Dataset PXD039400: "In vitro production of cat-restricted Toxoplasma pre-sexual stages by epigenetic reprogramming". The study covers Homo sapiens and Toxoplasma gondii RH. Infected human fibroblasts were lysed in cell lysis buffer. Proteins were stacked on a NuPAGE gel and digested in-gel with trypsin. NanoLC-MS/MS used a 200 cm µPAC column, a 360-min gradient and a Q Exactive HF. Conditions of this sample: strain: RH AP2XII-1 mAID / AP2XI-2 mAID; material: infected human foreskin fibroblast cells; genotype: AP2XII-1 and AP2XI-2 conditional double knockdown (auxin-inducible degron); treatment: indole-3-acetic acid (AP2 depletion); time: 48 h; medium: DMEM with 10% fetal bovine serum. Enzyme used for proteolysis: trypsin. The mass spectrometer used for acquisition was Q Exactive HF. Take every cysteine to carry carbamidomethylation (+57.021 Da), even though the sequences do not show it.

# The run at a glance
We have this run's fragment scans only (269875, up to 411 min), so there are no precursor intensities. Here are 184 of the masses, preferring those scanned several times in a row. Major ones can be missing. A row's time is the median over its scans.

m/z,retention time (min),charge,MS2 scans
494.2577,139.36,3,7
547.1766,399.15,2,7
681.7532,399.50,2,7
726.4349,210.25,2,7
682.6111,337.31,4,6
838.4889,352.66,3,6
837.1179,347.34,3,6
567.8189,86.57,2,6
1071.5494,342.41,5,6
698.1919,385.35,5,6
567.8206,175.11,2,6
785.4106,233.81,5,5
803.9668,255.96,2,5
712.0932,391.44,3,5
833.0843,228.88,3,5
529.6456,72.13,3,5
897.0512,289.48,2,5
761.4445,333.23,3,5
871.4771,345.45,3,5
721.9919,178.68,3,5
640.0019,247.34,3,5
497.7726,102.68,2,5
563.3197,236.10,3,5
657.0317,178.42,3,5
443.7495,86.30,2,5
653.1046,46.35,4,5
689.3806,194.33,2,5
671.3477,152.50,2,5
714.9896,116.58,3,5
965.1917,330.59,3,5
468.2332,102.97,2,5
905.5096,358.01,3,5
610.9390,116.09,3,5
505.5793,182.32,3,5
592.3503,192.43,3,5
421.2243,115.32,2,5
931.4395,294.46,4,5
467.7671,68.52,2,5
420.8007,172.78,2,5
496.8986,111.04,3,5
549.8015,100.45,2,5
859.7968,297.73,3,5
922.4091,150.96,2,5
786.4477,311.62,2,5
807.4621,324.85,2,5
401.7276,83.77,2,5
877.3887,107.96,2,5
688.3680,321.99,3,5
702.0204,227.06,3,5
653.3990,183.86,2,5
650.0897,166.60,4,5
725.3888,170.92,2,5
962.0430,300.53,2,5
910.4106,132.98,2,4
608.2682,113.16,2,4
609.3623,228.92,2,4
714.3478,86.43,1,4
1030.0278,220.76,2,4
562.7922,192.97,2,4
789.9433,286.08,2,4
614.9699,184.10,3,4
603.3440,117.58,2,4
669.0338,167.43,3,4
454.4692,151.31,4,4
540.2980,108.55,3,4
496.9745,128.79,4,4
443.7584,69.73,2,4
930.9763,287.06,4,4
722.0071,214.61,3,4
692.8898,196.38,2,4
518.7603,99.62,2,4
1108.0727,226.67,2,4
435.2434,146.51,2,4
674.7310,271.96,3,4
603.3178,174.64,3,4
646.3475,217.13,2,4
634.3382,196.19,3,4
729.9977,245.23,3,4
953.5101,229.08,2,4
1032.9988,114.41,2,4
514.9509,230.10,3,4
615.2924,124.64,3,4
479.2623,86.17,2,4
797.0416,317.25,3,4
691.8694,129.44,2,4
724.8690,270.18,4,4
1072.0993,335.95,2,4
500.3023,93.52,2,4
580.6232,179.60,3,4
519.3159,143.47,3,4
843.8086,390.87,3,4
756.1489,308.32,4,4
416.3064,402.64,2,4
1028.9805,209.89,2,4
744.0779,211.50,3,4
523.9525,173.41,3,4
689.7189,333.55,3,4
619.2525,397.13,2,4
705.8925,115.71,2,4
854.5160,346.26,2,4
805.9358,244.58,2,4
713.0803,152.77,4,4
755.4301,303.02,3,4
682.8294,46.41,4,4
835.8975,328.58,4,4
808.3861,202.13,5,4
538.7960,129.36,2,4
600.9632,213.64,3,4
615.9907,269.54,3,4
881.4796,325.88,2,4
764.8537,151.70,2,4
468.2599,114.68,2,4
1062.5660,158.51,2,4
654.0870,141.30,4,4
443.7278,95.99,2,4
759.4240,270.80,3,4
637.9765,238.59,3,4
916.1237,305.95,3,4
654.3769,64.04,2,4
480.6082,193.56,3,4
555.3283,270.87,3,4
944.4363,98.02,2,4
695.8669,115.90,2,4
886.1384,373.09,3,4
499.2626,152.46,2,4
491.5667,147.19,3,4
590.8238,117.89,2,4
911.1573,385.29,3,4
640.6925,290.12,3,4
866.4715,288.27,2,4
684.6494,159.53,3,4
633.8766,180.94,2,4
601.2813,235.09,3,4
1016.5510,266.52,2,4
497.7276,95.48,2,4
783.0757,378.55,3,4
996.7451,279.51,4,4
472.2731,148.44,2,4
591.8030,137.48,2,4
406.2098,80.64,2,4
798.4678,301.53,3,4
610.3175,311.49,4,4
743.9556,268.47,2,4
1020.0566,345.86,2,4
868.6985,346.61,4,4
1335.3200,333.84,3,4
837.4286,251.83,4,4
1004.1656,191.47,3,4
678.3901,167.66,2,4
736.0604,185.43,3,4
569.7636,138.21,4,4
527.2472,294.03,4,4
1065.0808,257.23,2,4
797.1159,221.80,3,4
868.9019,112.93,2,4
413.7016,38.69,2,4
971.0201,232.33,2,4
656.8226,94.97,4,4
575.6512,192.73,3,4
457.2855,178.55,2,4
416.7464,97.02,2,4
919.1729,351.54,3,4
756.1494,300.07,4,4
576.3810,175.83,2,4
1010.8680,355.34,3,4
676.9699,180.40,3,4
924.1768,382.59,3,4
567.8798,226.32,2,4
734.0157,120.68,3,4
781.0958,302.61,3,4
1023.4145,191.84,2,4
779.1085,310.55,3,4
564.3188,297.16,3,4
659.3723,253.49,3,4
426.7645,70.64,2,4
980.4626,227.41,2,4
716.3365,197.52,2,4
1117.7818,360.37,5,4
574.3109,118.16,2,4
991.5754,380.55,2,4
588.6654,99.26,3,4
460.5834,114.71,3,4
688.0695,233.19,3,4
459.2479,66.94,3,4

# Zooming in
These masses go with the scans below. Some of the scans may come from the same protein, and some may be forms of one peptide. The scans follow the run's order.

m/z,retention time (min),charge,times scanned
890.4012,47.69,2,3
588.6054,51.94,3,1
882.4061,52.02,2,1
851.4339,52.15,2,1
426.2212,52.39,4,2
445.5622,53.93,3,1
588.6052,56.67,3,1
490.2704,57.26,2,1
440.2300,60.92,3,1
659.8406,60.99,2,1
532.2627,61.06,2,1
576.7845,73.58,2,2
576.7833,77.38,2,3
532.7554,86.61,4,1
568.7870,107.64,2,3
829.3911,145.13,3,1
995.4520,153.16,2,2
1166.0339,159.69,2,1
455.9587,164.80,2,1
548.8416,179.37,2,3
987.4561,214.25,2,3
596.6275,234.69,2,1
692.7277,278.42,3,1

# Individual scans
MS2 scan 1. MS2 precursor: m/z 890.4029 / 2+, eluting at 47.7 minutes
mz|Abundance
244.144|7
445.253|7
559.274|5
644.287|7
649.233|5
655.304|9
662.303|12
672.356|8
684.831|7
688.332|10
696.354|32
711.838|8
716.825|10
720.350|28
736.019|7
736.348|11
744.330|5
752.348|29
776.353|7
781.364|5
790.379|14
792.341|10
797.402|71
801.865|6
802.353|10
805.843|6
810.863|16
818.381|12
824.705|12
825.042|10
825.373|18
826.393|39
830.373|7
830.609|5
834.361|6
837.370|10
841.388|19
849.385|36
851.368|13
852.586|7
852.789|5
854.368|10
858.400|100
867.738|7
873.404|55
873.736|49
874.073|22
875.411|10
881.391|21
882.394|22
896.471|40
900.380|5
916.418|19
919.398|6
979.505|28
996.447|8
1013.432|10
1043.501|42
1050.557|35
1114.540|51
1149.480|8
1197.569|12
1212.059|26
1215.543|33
Proposed peptide: FEAGNM(ox)AM(ox)VTGGHNVGR
Match confidence: near certain, 99%
Source protein: 40S ribosomal protein S4 (TgIb.0120c, A0ABF7PGW4, Toxoplasma gondii)
Peak annotations:
  445.253 y(4)
  649.233 b(6)-NH3
  684.831 y(14)-CH4SO²⁺
  696.354 y(7)
  716.825 y(14)²⁺
  720.350 y(15)-CH4SO²⁺
  752.348 y(15)²⁺
  797.402 y(8)
  858.400 precursor-CH4SO²⁺
  881.391 precursor-H2O²⁺
  896.471 y(9)
  919.398 b(9)-CH4SO
  979.505 y(10)-CH4SO
  1043.501 y(10)
  1114.540 y(11)

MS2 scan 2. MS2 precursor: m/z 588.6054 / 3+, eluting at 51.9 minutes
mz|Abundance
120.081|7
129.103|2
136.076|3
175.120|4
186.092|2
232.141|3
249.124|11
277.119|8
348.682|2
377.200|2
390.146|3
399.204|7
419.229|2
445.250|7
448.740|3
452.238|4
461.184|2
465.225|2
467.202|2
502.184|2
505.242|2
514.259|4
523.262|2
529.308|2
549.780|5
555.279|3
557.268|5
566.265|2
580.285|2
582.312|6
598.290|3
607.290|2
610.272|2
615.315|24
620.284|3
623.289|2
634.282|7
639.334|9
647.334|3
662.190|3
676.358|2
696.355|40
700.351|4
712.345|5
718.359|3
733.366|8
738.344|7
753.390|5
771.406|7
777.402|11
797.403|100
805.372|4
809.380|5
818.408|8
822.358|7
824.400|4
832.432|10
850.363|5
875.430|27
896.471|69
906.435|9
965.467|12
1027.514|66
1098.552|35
Against scan 1, the neutral mass is about 16.00 Da lighter. Shared peaks include scan 1's y(4), y(7), y(8) and y(9). Shifted by that mass: that scan's y(10) to 1027.514, y(11) to 1098.552.
Proposed peptide: FEAGNM(ox)AMVTGGHNVGR
Match confidence: near certain, 99%
Source protein: 40S ribosomal protein S4 (TgIb.0120c, A0ABF7PGW4, Toxoplasma gondii)
Peak annotations:
  120.081 immonium F
  175.120 y(1)
  232.141 y(2)
  249.124 a(2)
  277.119 b(2)
  348.682 y(7)²⁺
  390.146 internal AGNM(ox)
  399.204 y(8)²⁺
  445.250 y(4)
  448.740 y(9)²⁺
  514.259 y(10)²⁺
  549.780 y(11)²⁺
  582.312 y(5)
  639.334 y(6)
  696.355 y(7)
  797.403 y(8)
  896.471 y(9)
  1027.514 y(10)
  1098.552 y(11)

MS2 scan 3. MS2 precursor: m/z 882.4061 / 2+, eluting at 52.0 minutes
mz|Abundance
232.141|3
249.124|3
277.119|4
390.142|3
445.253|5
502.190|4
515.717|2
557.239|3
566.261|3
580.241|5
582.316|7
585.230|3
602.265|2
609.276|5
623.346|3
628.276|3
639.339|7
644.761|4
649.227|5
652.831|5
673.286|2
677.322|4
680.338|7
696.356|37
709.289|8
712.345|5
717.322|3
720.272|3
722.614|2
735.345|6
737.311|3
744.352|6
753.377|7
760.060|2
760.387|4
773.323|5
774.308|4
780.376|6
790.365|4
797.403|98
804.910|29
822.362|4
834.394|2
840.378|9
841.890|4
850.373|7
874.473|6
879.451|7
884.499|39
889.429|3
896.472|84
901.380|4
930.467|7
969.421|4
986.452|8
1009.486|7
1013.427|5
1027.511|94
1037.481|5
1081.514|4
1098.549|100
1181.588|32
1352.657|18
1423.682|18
Same neutral mass as scan 2, at another charge and at about the same time. Shared peaks include scan 2's y(4), y(5), y(6), y(7), y(8), y(9), y(10) and y(11).
Proposed peptide: FEAGNM(ox)AMVTGGHNVGR
Match confidence: near certain, 99%
Source protein: 40S ribosomal protein S4 (TgIb.0120c, A0ABF7PGW4, Toxoplasma gondii)
Peak annotations:
  232.141 y(2)
  249.124 a(2)
  277.119 b(2)
  390.142 internal AGNM(ox)
  445.253 y(4)
  502.190 b(5)-NH3
  582.316 y(5)
  639.339 y(6)
  649.227 b(6)-NH3
  696.356 y(7)
  712.345 y(15)-CH4SO²⁺
  720.272 b(7)-NH3
  735.345 y(15)-H2O²⁺
  744.352 y(15)²⁺
  780.376 y(8)-NH3
  797.403 y(8)
  879.451 y(9)-NH3
  896.472 y(9)
  1027.511 y(10)
  1081.514 y(11)-NH3
  1098.549 y(11)
  1181.588 y(12)-CH4SO
  1352.657 y(14)-CH4SO
  1423.682 y(15)-CH4SO

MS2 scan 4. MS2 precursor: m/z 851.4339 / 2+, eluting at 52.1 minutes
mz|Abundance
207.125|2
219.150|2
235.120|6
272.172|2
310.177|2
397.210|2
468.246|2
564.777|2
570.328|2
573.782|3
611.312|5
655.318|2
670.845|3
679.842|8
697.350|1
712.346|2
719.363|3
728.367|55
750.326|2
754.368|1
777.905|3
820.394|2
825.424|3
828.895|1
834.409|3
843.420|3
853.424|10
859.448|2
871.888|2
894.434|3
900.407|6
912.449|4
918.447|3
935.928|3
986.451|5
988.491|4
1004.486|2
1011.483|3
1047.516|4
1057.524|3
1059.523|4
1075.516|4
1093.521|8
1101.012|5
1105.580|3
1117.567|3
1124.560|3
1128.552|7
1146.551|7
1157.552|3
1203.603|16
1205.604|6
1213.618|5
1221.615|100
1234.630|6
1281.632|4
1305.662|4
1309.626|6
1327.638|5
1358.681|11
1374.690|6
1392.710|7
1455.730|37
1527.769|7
Proposed peptide: FVPHPIREEEASYK
Match confidence: near certain, 99%
Source protein: 40S ribosomal protein S4 (TgIb.0120c, A0ABF7PGW4, Toxoplasma gondii)
Peak annotations:
  207.125 internal PH-CO
  219.150 a(2)
  235.120 internal PH
  310.177 y(2)
  397.210 y(3)
  468.246 y(4)
  611.312 y(10)²⁺
  679.842 y(11)²⁺
  719.363 y(12)-H2O²⁺
  728.367 y(12)²⁺
  777.905 y(13)²⁺
  1011.483 y(8)
  1105.580 b(9)
  1124.560 y(9)
  1203.603 y(10)-H2O
  1221.615 y(10)
  1234.630 b(10)
  1305.662 b(11)
  1358.681 y(11)
  1374.690 b(12)-H2O
  1455.730 y(12)

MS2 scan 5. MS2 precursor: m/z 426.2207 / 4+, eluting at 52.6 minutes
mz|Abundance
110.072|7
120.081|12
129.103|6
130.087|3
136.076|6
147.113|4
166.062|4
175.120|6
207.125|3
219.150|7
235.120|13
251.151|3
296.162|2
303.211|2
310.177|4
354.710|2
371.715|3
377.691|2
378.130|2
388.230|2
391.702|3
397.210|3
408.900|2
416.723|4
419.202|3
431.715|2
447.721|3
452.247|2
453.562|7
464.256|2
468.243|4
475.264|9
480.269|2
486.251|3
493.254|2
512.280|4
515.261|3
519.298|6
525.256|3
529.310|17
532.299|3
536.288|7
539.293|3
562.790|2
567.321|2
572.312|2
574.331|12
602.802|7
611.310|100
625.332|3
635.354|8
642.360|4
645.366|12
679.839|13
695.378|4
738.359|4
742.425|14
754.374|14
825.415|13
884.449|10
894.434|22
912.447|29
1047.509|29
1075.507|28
Same neutral mass as scan 4, at another charge and at about the same time. The peaks in common include scan 4's y(2), y(3), y(4), y(10)²⁺ and y(11)²⁺.
Proposed peptide: FVPHPIREEEASYK
Match confidence: near certain, 99%
Source protein: 40S ribosomal protein S4 (TgIb.0120c, A0ABF7PGW4, Toxoplasma gondii)
Peak annotations:
  110.072 immonium H
  120.081 immonium F
  129.103 y(1)-H2O
  130.087 y(1)-NH3
  136.076 immonium Y
  147.113 y(1)
  219.150 a(2)
  310.177 y(2)
  397.210 y(3)
  453.562 y(11)³⁺
  468.243 y(4)
  602.802 y(10)-NH3²⁺
  611.310 y(10)²⁺
  625.332 internal PIREE
  679.839 y(11)²⁺
  754.374 internal PIREEE

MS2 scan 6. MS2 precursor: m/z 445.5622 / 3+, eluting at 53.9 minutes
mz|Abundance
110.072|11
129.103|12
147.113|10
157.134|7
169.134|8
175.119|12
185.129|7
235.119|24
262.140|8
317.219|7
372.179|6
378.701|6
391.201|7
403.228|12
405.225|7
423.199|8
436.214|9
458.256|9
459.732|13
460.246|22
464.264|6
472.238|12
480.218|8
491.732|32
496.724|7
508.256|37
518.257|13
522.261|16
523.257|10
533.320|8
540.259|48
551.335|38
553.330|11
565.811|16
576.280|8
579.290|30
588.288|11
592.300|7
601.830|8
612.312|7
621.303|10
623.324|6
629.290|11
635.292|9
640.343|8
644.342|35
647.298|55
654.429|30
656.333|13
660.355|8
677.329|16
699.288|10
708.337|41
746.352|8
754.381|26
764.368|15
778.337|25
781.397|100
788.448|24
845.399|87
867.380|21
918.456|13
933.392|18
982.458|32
Proposed peptide: IAAPHHWM(ox)LDK
Match confidence: near certain, 99%
Source protein: 40S ribosomal protein S4 (TgIb.0120c, A0ABF7PGW4, Toxoplasma gondii)
Peak annotations:
  110.072 immonium H
  129.103 y(1)-H2O
  147.113 y(1)
  157.134 a(2)
  185.129 b(2)
  262.140 y(2)
  372.179 internal PHH
  391.201 y(6)-CH4SO²⁺
  423.199 y(6)²⁺
  459.732 y(7)-CH4SO²⁺
  491.732 y(7)²⁺
  522.261 y(4)
  540.259 y(8)²⁺
  644.342 y(5)-CH4SO
  708.337 y(5)
  781.397 y(6)-CH4SO
  845.399 y(6)
  918.456 y(7)-CH4SO
  982.458 y(7)

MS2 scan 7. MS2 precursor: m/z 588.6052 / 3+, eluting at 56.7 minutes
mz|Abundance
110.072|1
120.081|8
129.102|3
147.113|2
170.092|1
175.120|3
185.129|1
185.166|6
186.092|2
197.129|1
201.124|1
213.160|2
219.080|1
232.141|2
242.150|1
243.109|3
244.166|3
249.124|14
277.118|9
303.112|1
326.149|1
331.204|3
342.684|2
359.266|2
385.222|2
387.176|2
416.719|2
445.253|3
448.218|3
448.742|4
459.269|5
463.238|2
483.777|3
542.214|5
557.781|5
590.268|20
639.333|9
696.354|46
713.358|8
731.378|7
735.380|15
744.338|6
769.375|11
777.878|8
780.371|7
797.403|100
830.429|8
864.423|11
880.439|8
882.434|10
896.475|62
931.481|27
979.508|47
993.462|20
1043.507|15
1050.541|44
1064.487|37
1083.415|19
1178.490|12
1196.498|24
Same precursor as scan 2, but 5 min later. A modification may sit on another residue here, which would move the fragments between the two sites. Recurring here: that scan's y(1), y(2), y(4), y(6), y(7), y(8), y(9) and y(9)²⁺.
Proposed peptide: FEAGNMAM(ox)VTGGHNVGR
Match confidence: very likely, 95%
Source protein: 40S ribosomal protein S4 (TgIb.0120c, A0ABF7PGW4, Toxoplasma gondii)
Peak annotations:
  110.072 immonium H
  120.081 immonium F
  175.120 y(1)
  201.124 internal VT
  219.080 internal AM(ox)
  232.141 y(2)
  243.109 internal AGN
  249.124 a(2)
  277.118 b(2)
  303.112 internal GNM
  445.253 y(4)
  448.742 y(9)²⁺
  557.781 y(11)²⁺
  639.333 y(6)
  696.354 y(7)
  780.371 y(8)-NH3
  797.403 y(8)
  896.475 y(9)
  979.508 y(10)-CH4SO
  1043.507 y(10)
  1050.541 y(11)-CH4SO

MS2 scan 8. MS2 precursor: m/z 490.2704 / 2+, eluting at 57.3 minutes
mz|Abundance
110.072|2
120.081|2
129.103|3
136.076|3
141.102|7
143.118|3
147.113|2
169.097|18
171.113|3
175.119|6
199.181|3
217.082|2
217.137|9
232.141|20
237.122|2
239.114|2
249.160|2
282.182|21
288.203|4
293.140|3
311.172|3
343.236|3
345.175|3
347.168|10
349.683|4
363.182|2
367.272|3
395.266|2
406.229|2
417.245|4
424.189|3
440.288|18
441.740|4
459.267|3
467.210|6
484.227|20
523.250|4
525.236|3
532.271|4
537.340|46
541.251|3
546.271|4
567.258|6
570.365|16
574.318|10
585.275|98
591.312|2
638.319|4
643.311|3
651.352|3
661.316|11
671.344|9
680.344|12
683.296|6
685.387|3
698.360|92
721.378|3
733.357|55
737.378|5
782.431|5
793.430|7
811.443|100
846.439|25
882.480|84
Proposed peptide: PALITHDGR
Match confidence: near certain, 99%
Source protein: 40S ribosomal protein S4 (TgIb.0120c, A0ABF7PGW4, Toxoplasma gondii)
Peak annotations:
  110.072 immonium H
  141.102 a(2)
  169.097 b(2)
  175.119 y(1)
  232.141 y(2)
  239.114 internal TH
  282.182 b(3)
  293.140 y(5)²⁺
  347.168 y(3)
  349.683 y(6)²⁺
  367.272 a(4)
  395.266 b(4)
  406.229 y(7)²⁺
  441.740 y(8)²⁺
  484.227 y(4)
  567.258 y(5)-H2O
  585.275 y(5)
  680.344 y(6)-H2O
  698.360 y(6)
  793.430 y(7)-H2O
  811.443 y(7)
  882.480 y(8)

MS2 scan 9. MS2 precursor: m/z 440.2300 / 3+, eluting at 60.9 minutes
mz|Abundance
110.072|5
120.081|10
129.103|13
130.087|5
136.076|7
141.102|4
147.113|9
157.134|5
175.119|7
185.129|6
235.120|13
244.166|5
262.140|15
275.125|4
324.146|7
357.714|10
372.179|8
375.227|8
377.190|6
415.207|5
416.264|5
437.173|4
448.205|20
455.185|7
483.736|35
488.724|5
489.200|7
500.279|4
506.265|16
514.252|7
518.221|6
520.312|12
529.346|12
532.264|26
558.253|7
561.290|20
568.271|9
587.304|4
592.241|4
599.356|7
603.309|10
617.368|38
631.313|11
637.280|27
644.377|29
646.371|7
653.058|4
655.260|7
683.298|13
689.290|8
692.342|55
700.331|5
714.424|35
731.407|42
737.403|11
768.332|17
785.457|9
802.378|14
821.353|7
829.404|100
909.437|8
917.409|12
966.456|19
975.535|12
Compared with scan 6, the neutral mass is about 16.00 Da lighter. Recurring here: that scan's b(2), y(1) and y(2). Shifted by that mass, divided by the ion's charge: that scan's y(4) to 506.265, y(5) to 692.342, y(6) to 829.404, y(6)²⁺ to 415.207, y(7) to 966.456.
Proposed peptide: IAAPHHWMLDK
Match confidence: near certain, 99%
Source protein: 40S ribosomal protein S4 (TgIb.0120c, A0ABF7PGW4, Toxoplasma gondii)
Peak annotations:
  110.072 immonium H
  129.103 y(1)-H2O
  130.087 y(1)-NH3
  147.113 y(1)
  157.134 a(2)
  185.129 b(2)
  262.140 y(2)
  372.179 internal PHH
  375.227 y(3)
  415.207 y(6)²⁺
  455.185 internal HWM
  483.736 y(7)²⁺
  506.265 y(4)
  532.264 y(8)²⁺
  568.271 internal HWML
  692.342 y(5)
  829.404 y(6)
  966.456 y(7)

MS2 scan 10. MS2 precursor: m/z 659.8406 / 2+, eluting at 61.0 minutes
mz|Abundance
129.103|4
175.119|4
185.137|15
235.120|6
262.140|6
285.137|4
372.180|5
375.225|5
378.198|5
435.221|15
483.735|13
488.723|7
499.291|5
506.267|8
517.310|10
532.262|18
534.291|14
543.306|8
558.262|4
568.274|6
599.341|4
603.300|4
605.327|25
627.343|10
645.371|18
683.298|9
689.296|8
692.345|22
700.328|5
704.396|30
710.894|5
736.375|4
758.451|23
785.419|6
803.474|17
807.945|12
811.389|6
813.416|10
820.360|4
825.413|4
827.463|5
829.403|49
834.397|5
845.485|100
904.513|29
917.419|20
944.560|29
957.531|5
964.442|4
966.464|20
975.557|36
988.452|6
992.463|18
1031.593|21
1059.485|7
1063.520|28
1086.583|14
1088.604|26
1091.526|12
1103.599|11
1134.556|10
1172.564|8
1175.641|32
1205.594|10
The same neutral mass as scan 9, in a different charge state and at about the same time. Recurring here: that scan's y(2), y(3), y(4), y(5), y(6), y(7), y(7)²⁺ and y(8)²⁺.
Proposed peptide: IAAPHHWMLDK
Match confidence: near certain, 99%
Source protein: 40S ribosomal protein S4 (TgIb.0120c, A0ABF7PGW4, Toxoplasma gondii)
Peak annotations:
  129.103 y(1)-H2O
  262.140 y(2)
  372.180 internal PHH
  375.225 y(3)
  483.735 y(7)²⁺
  506.267 y(4)
  532.262 y(8)²⁺
  558.262 internal PHHW
  568.274 internal HWML
  599.341 a(6)
  603.300 y(10)²⁺
  627.343 b(6)
  689.296 internal PHHWM
  692.345 y(5)
  785.419 a(7)
  811.389 y(6)-H2O
  813.416 b(7)
  829.403 y(6)
  966.464 y(7)
  1063.520 y(8)
  1134.556 y(9)
  1172.564 b(10)
  1205.594 y(10)
Probably mixed in: VLQATVVAVGSGSK, 2+, precursor 658.38. Ions: y(4) 378.198, y(5) 435.221, y(6) 534.291, y(7) 605.327, y(8) 704.396, y(10) 904.513

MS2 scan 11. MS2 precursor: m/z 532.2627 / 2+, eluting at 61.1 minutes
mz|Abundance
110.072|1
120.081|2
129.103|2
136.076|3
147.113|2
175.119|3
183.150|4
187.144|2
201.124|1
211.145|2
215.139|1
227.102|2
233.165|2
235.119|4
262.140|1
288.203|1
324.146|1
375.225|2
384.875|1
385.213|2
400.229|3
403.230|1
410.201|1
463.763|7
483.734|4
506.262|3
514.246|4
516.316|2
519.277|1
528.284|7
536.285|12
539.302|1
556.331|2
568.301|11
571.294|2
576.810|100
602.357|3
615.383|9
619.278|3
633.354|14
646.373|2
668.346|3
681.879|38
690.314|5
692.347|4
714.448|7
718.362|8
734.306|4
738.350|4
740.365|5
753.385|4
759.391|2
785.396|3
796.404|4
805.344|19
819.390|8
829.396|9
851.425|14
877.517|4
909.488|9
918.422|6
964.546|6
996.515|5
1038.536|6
Against scan 10, this peptide measures about 255.16 Da lighter. Recurring here: scan 10's y(2), y(3), y(4), y(5), y(6) and y(7)²⁺.
Proposed peptide: PHHWMLDK
Match confidence: very likely, 90%
Source protein: 40S ribosomal protein S4 (TgIb.0120c, A0ABF7PGW4, Toxoplasma gondii)
Peak annotations:
  110.072 immonium H
  129.103 y(1)-H2O
  147.113 y(1)
  235.119 b(2)
  262.140 y(2)
  375.225 y(3)
  483.734 y(7)²⁺
  506.262 y(4)
  692.347 y(5)
  829.396 y(6)

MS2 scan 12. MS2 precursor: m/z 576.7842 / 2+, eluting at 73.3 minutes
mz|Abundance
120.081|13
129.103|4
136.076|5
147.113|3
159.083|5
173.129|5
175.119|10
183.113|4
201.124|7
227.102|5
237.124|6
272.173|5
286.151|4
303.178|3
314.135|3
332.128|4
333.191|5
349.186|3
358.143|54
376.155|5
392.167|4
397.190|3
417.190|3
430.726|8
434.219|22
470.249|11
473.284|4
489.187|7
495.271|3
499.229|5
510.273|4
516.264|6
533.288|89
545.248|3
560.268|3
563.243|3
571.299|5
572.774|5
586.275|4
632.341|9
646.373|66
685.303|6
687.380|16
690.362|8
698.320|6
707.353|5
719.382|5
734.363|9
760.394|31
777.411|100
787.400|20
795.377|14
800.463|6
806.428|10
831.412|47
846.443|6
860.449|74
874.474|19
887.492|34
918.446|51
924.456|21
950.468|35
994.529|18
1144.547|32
Proposed peptide: EVM(ox)MIVMQR
Match confidence: near certain, 99%
Source protein: 40S ribosomal protein S4 (TgIb.0120c, A0ABF7PGW4, Toxoplasma gondii)
Peak annotations:
  175.119 y(1)
  201.124 a(2)
  286.151 y(2)-NH3
  303.178 y(2)
  358.143 b(3)-H2O
  376.155 b(3)
  392.167 internal M(ox)MI
  417.190 y(3)-NH3
  434.219 y(3)
  489.187 b(4)-H2O
  516.264 y(4)-NH3
  533.288 y(4)
  646.373 y(5)
  760.394 y(6)-NH3
  777.411 y(6)
  860.449 y(7)-CH4SO
  924.456 y(7)

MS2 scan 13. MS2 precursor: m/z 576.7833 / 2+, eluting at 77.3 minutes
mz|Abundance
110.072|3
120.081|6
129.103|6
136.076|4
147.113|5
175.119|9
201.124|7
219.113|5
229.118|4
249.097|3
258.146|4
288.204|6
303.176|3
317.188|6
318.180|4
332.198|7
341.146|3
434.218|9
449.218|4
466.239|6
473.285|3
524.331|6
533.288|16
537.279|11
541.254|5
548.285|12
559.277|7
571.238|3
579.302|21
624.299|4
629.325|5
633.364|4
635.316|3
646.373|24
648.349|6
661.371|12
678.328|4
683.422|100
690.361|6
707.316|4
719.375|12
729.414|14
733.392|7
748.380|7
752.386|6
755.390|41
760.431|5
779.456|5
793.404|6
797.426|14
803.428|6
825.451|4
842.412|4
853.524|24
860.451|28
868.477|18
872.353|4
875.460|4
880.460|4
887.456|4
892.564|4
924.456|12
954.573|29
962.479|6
The same precursor as scan 12, but 4 min later. A modification may sit on another residue here, which would move the fragments between the two sites. The peaks in common include that scan's y(1), y(2), y(3), y(4), y(5) and y(7).
Proposed peptide: EVMM(ox)IVMQR
Match confidence: very likely, 90%
Source protein: 40S ribosomal protein S4 (TgIb.0120c, A0ABF7PGW4, Toxoplasma gondii)
Peak annotations:
  175.119 y(1)
  201.124 a(2)
  229.118 b(2)
  303.176 y(2)
  434.218 y(3)
  533.288 y(4)
  646.373 y(5)
  729.414 y(6)-CH4SO
  793.404 y(6)
  860.451 y(7)-CH4SO
  924.456 y(7)

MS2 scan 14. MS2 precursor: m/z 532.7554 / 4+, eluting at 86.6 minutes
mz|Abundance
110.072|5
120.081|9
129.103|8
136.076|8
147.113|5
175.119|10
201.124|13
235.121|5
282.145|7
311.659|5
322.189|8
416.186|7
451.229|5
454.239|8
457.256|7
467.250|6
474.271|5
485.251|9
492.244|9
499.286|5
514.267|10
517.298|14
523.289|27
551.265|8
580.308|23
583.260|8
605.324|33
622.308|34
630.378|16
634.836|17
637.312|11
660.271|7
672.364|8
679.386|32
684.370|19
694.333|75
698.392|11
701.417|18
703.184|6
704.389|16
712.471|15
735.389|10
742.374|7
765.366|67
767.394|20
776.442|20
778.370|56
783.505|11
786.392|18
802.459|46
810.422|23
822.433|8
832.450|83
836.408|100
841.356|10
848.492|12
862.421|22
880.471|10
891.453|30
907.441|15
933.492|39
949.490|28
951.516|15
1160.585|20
Proposed peptide: GAEEPHNAYPETPLHFYR
Match confidence: very likely, 90%
Source protein: Transmembrane protein (BN1205_040860, A0A0F7UND4, Toxoplasma gondii)
Peak annotations:
  110.072 immonium H
  120.081 immonium F
  136.076 immonium Y
  175.119 y(1)
  311.659 y(4)²⁺
  467.250 y(7)²⁺
  485.251 y(3)
  580.308 y(9)²⁺
  583.260 internal PHNAY
  622.308 y(4)
  735.389 y(5)
  832.450 y(6)
  862.421 y(14)-H2O²⁺
  933.492 y(7)

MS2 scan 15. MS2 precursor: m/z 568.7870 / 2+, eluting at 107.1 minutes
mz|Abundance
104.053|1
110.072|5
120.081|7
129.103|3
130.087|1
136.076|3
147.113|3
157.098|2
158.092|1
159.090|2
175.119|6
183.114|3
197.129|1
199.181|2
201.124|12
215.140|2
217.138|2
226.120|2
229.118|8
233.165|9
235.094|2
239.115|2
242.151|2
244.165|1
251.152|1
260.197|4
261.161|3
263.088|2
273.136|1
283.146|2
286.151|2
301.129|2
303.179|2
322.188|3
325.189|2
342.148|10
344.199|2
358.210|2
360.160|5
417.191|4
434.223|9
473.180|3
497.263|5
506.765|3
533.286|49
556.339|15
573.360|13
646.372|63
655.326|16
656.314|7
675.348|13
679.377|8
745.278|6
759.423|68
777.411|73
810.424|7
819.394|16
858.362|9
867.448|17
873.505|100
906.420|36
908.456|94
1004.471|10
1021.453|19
Relative to scan 13, the neutral mass is about 15.99 Da lighter. Shared peaks include that scan's b(2), y(1), y(2), y(3), y(4) and y(5). Shifted by that mass: that scan's y(6) to 777.411, y(7) to 908.456.
Proposed peptide: EVMMIVMQR
Match confidence: near certain, 99%
Source protein: 40S ribosomal protein S4 (TgIb.0120c, A0ABF7PGW4, Toxoplasma gondii)
Peak annotations:
  104.053 immonium M
  158.092 y(1)-NH3
  175.119 y(1)
  201.124 a(2)
  229.118 b(2)
  235.094 internal MM-CO
  263.088 internal MM
  286.151 y(2)-NH3
  303.179 y(2)
  342.148 b(3)-H2O
  344.199 internal MIV
  360.160 b(3)
  417.191 y(3)-NH3
  434.223 y(3)
  533.286 y(4)
  646.372 y(5)
  777.411 y(6)
  908.456 y(7)

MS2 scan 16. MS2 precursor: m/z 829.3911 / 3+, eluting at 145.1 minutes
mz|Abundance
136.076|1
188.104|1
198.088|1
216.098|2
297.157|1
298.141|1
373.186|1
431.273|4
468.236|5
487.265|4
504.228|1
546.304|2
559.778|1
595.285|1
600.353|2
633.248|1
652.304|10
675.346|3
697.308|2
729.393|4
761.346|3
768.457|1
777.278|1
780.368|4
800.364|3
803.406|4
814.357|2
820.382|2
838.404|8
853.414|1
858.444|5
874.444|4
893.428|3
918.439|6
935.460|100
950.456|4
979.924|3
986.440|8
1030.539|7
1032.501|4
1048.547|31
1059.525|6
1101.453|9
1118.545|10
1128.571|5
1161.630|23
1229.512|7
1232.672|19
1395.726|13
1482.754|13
Proposed peptide: NTVDGDLCESYALLPYEDQKR
Match confidence: near certain, 99%
Source protein: Putative splicing factor 3b, subunit 3 (BN1205_024620, B9PGZ9, Toxoplasma gondii)
Peak annotations:
  136.076 immonium Y
  188.104 a(2)
  198.088 b(2)-H2O
  216.098 b(2)
  297.157 b(3)-H2O
  298.141 b(3)-NH3
  431.273 y(3)
  468.236 y(7)²⁺
  546.304 y(4)
  675.346 y(5)
  697.308 b(7)-H2O
  761.346 internal PYEDQK
  820.382 y(6)-H2O
  838.404 y(6)
  918.439 y(7)-NH3
  935.460 y(7)
  1030.539 y(8)-H2O
  1048.547 y(8)
  1161.630 y(9)
  1232.672 y(10)
  1395.726 y(11)
  1482.754 y(12)

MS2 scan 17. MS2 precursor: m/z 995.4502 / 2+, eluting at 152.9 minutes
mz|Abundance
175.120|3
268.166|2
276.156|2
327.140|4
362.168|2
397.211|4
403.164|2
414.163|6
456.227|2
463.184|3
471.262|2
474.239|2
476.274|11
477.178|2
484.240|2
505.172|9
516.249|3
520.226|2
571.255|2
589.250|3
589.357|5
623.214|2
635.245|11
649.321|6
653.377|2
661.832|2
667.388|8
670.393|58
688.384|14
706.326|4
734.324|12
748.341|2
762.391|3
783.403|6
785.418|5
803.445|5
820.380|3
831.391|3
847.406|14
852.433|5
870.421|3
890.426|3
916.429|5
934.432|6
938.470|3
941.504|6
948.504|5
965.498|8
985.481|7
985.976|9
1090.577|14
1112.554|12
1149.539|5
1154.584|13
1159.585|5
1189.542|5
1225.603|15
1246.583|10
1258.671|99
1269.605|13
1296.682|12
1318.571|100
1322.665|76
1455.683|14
Proposed peptide: TDQCYPAGFM(ox)DVISIEK
Match confidence: near certain, 99%
Source protein: 40S ribosomal protein S4 (TgIb.0120c, A0ABF7PGW4, Toxoplasma gondii)
Peak annotations:
  276.156 y(2)
  476.274 y(4)
  477.178 a(4)
  505.172 b(4)
  520.226 internal PAGFM(ox)
  589.357 y(5)
  661.832 y(12)²⁺
  803.445 y(7)
  1090.577 y(10)-CH4SO
  1154.584 y(10)
  1225.603 y(11)
  1258.671 y(12)-CH4SO
  1322.665 y(12)

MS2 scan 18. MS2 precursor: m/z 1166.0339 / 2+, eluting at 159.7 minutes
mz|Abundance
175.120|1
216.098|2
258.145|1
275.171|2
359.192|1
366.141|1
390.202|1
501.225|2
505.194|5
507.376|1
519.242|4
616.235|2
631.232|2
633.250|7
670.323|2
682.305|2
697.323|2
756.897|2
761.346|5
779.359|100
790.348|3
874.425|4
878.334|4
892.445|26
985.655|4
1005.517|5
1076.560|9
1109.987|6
Proposed peptide: NTVDGDLCESYALLPYEDQK with an M+1 precursor
Match confidence: very likely, 90%
Source protein: Putative splicing factor 3b, subunit 3 (BN1205_024620, B9PGZ9, Toxoplasma gondii)
Peak annotations:
  216.098 b(2)
  258.145 y(2)-NH3
  275.171 y(2)
  390.202 y(3)
  505.194 internal PYED
  519.242 y(4)
  633.250 internal PYEDQ
  682.305 y(5)
  761.346 y(6)-H2O
  779.359 y(6)
  874.425 y(7)-H2O
  892.445 y(7)
  1076.560 y(9)

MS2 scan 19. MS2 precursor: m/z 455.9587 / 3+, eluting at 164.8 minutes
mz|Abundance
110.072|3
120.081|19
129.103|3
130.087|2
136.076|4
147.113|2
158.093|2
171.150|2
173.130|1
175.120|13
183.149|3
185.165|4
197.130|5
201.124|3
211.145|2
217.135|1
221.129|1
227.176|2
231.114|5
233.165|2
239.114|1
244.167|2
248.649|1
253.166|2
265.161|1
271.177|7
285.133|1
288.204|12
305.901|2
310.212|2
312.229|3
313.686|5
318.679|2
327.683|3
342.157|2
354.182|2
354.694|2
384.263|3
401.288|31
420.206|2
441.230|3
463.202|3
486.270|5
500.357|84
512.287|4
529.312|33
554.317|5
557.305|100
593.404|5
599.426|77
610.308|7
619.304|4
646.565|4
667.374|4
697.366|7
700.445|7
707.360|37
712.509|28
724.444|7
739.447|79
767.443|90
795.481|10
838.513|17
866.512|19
Proposed peptide: LRESAPLVVLLR
Match confidence: near certain, 99%
Source protein: 40S ribosomal protein S4 (TgIb.0120c, A0ABF7PGW4, Toxoplasma gondii)
Peak annotations:
  158.093 y(1)-NH3
  175.120 y(1)
  183.149 internal PL-CO
  211.145 internal PL
  227.176 internal LL
  253.166 b(2)-NH3
  271.177 y(2)-NH3
  288.204 y(2)
  310.212 internal PLV
  312.229 internal LVV
  318.679 b(6)-H2O²⁺
  327.683 b(6)²⁺
  384.263 y(3)-NH3
  401.288 y(3)
  486.270 b(4)
  500.357 y(4)
  529.312 a(5)
  557.305 b(5)
  599.426 y(5)
  712.509 y(6)
  739.447 a(7)
  767.443 b(7)
  838.513 a(8)
  866.512 b(8)

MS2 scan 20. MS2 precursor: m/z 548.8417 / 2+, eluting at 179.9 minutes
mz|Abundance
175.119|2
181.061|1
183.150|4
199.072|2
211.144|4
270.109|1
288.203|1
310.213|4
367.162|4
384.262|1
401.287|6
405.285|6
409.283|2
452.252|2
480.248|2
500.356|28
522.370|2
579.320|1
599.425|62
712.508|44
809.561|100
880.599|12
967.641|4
Compared with scan 19, this peptide measures about 269.19 Da lighter. Recurring here: that scan's y(1), y(2), y(3), y(4), y(5) and y(6).
Proposed peptide: ESAPLVVLLR
Match confidence: near certain, 99%
Source protein: 40S ribosomal protein S4 (TgIb.0120c, A0ABF7PGW4, Toxoplasma gondii)
Peak annotations:
  175.119 y(1)
  183.150 internal PL-CO
  199.072 b(2)-H2O
  211.144 internal PL
  270.109 b(3)-H2O
  288.203 y(2)
  310.213 internal PLV
  367.162 b(4)-H2O
  384.262 y(3)-NH3
  401.287 y(3)
  405.285 y(7)²⁺
  409.283 internal PLVV
  480.248 b(5)-H2O
  500.356 y(4)
  522.370 internal PLVVL
  579.320 b(6)-H2O
  599.425 y(5)
  712.508 y(6)
  809.561 y(7)
  880.599 y(8)

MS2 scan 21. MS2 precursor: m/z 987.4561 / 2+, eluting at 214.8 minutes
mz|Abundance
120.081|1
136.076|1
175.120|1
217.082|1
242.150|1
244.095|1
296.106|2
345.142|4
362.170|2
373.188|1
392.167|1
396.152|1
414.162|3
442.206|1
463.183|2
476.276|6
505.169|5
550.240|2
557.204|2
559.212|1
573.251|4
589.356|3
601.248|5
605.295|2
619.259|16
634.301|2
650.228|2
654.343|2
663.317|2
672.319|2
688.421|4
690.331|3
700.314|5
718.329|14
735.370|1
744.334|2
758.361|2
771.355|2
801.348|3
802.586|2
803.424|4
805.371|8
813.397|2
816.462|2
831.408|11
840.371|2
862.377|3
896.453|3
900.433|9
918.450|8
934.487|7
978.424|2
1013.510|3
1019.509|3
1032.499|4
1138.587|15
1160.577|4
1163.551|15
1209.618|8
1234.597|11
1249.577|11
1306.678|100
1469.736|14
Compared with scan 17, this peptide measures about 15.99 Da lighter. Shared peaks include that scan's b(4), y(4) and y(5). Shifted by that mass: scan 17's y(10) to 1138.587, y(11) to 1209.618, y(12) to 1306.678.
Proposed peptide: TDQCYPAGFMDVISIEK
Match confidence: near certain, 99%
Source protein: 40S ribosomal protein S4 (TgIb.0120c, A0ABF7PGW4, Toxoplasma gondii)
Peak annotations:
  120.081 immonium F
  136.076 immonium Y
  217.082 b(2)
  244.095 internal DQ
  345.142 b(3)
  373.188 internal PAGF
  476.276 y(4)
  505.169 b(4)
  589.356 y(5)
  650.228 b(5)-H2O
  688.421 y(6)
  735.370 y(13)²⁺
  934.487 y(8)
  1138.587 y(10)
  1209.618 y(11)
  1306.678 y(12)
  1469.736 y(13)

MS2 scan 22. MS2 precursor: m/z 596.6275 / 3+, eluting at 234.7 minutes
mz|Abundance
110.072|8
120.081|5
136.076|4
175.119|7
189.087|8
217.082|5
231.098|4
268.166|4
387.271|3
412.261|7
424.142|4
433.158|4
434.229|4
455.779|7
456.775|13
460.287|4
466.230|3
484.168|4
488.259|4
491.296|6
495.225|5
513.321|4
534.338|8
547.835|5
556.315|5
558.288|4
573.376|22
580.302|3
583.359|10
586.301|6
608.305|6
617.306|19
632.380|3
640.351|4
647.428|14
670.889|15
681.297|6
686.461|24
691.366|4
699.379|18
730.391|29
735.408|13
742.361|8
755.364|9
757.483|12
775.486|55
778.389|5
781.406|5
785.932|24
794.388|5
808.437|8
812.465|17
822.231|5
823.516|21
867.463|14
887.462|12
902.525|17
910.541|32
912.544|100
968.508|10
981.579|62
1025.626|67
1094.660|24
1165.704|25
Proposed peptide: HELDLFTHLEM(ox)VMR with an M+1 precursor
Match confidence: toss-up, 40%
Could also be: HELDLFTHLEMVM(ox)R with an M+1 precursor - long shot, 25%
Source protein: Putative splicing factor 3b, subunit 3 (BN1205_024620, B9PGZ9, Toxoplasma gondii), if the peptide is right
Peak annotations (best match):
  110.072 immonium H
  120.081 immonium F
  175.119 y(1)
  434.229 y(7)-CH4SO²⁺
  466.230 y(7)²⁺
  495.225 b(4)
  608.305 b(5)
  617.306 y(5)-CH4SO
  681.297 y(5)
  730.391 y(6)-CH4SO
  755.364 b(6)
  794.388 y(6)

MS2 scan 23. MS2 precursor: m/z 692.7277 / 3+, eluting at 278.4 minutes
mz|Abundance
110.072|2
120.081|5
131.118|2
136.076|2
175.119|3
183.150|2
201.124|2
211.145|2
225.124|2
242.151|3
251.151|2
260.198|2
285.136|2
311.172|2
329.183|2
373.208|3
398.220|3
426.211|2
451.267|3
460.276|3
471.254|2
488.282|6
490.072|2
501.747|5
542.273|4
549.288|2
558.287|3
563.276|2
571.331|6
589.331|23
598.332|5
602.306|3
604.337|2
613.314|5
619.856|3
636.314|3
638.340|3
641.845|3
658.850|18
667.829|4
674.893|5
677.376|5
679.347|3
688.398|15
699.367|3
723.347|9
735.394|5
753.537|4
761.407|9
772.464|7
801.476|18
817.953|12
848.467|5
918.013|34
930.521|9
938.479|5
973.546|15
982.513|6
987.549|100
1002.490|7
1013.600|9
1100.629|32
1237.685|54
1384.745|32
Proposed peptide: LQSLLHFHIGEIVTALER
Match confidence: near certain, 99%
Source protein: Putative splicing factor 3b, subunit 3 (BN1205_024620, B9PGZ9, Toxoplasma gondii)
Peak annotations:
  110.072 immonium H
  120.081 immonium F
  175.119 y(1)
  201.124 internal SL
  225.124 b(2)-NH3
  242.151 b(2)
  251.151 internal LH
  285.136 internal HF
  311.172 b(3)-H2O
  329.183 b(3)
  398.220 internal LHF
  451.267 internal SLLH
  471.254 y(4)-NH3
  488.282 y(4)
  571.331 y(5)-H2O
  589.331 y(5)
  638.340 b(11)²⁺
  688.398 y(6)
  761.407 y(13)²⁺
  801.476 y(7)
  817.953 y(14)²⁺
  918.013 y(16)²⁺
  930.521 y(8)
  973.546 y(17)-NH3²⁺
  987.549 y(9)
  1100.629 y(10)
  1237.685 y(11)
  1384.745 y(12)

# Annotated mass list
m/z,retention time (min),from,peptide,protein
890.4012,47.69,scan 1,FEAGNM(ox)AM(ox)VTGGHNVGR,40S ribosomal protein S4 (A0ABF7PGW4)
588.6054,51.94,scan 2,FEAGNM(ox)AMVTGGHNVGR,40S ribosomal protein S4 (A0ABF7PGW4)
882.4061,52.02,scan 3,FEAGNM(ox)AMVTGGHNVGR,40S ribosomal protein S4 (A0ABF7PGW4)
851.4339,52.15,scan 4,FVPHPIREEEASYK,40S ribosomal protein S4 (A0ABF7PGW4)
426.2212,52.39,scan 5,FVPHPIREEEASYK,40S ribosomal protein S4 (A0ABF7PGW4)
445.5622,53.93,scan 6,IAAPHHWM(ox)LDK,40S ribosomal protein S4 (A0ABF7PGW4)
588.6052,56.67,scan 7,FEAGNMAM(ox)VTGGHNVGR,40S ribosomal protein S4 (A0ABF7PGW4)
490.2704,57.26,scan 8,PALITHDGR,40S ribosomal protein S4 (A0ABF7PGW4)
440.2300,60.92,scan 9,IAAPHHWMLDK,40S ribosomal protein S4 (A0ABF7PGW4)
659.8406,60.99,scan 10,IAAPHHWMLDK,40S ribosomal protein S4 (A0ABF7PGW4)
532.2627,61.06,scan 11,PHHWMLDK,40S ribosomal protein S4 (A0ABF7PGW4)
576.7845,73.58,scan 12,EVM(ox)MIVMQR,40S ribosomal protein S4 (A0ABF7PGW4)
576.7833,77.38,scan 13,EVMM(ox)IVMQR,40S ribosomal protein S4 (A0ABF7PGW4)
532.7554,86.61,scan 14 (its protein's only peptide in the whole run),GAEEPHNAYPETPLHFYR,Transmembrane protein (A0A0F7UND4) (rests on one peptide)
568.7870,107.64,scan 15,EVMMIVMQR,40S ribosomal protein S4 (A0ABF7PGW4)
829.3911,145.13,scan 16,NTVDGDLCESYALLPYEDQKR,"Putative splicing factor 3b, subunit 3 (B9PGZ9)"
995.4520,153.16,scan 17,TDQCYPAGFM(ox)DVISIEK,40S ribosomal protein S4 (A0ABF7PGW4)
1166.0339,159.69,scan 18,NTVDGDLCESYALLPYEDQK with an M+1 precursor,"Putative splicing factor 3b, subunit 3 (B9PGZ9)"
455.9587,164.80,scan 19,LRESAPLVVLLR,40S ribosomal protein S4 (A0ABF7PGW4)
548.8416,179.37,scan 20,ESAPLVVLLR,40S ribosomal protein S4 (A0ABF7PGW4)
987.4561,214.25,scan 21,TDQCYPAGFMDVISIEK,40S ribosomal protein S4 (A0ABF7PGW4)
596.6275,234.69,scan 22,HELDLFTHLEM(ox)VMR with an M+1 precursor (only a guess),"Putative splicing factor 3b, subunit 3 (B9PGZ9), if the peptide is right"
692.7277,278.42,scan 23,LQSLLHFHIGEIVTALER,"Putative splicing factor 3b, subunit 3 (B9PGZ9)"

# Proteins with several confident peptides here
- Scans 1, 2, 3, 4, 5, 6, 7, 8, 9, 10, 11, 12, 13, 15, 17, 19, 20 and 21: 9 peptides of 40S ribosomal protein S4 (TgIb.0120c, A0ABF7PGW4, Toxoplasma gondii). These scans cover residues 12-22, 38-49, 60-68, 78-94, 109-122, 137-145 and 175-191 of its 263 residues.
- Scans 16, 18 and 23: 3 peptides of Putative splicing factor 3b, subunit 3 (BN1205_024620, B9PGZ9, Toxoplasma gondii). These scans cover residues 1106-1123 and 1189-1209 of its 1233 residues. Scan 22 may belong here too.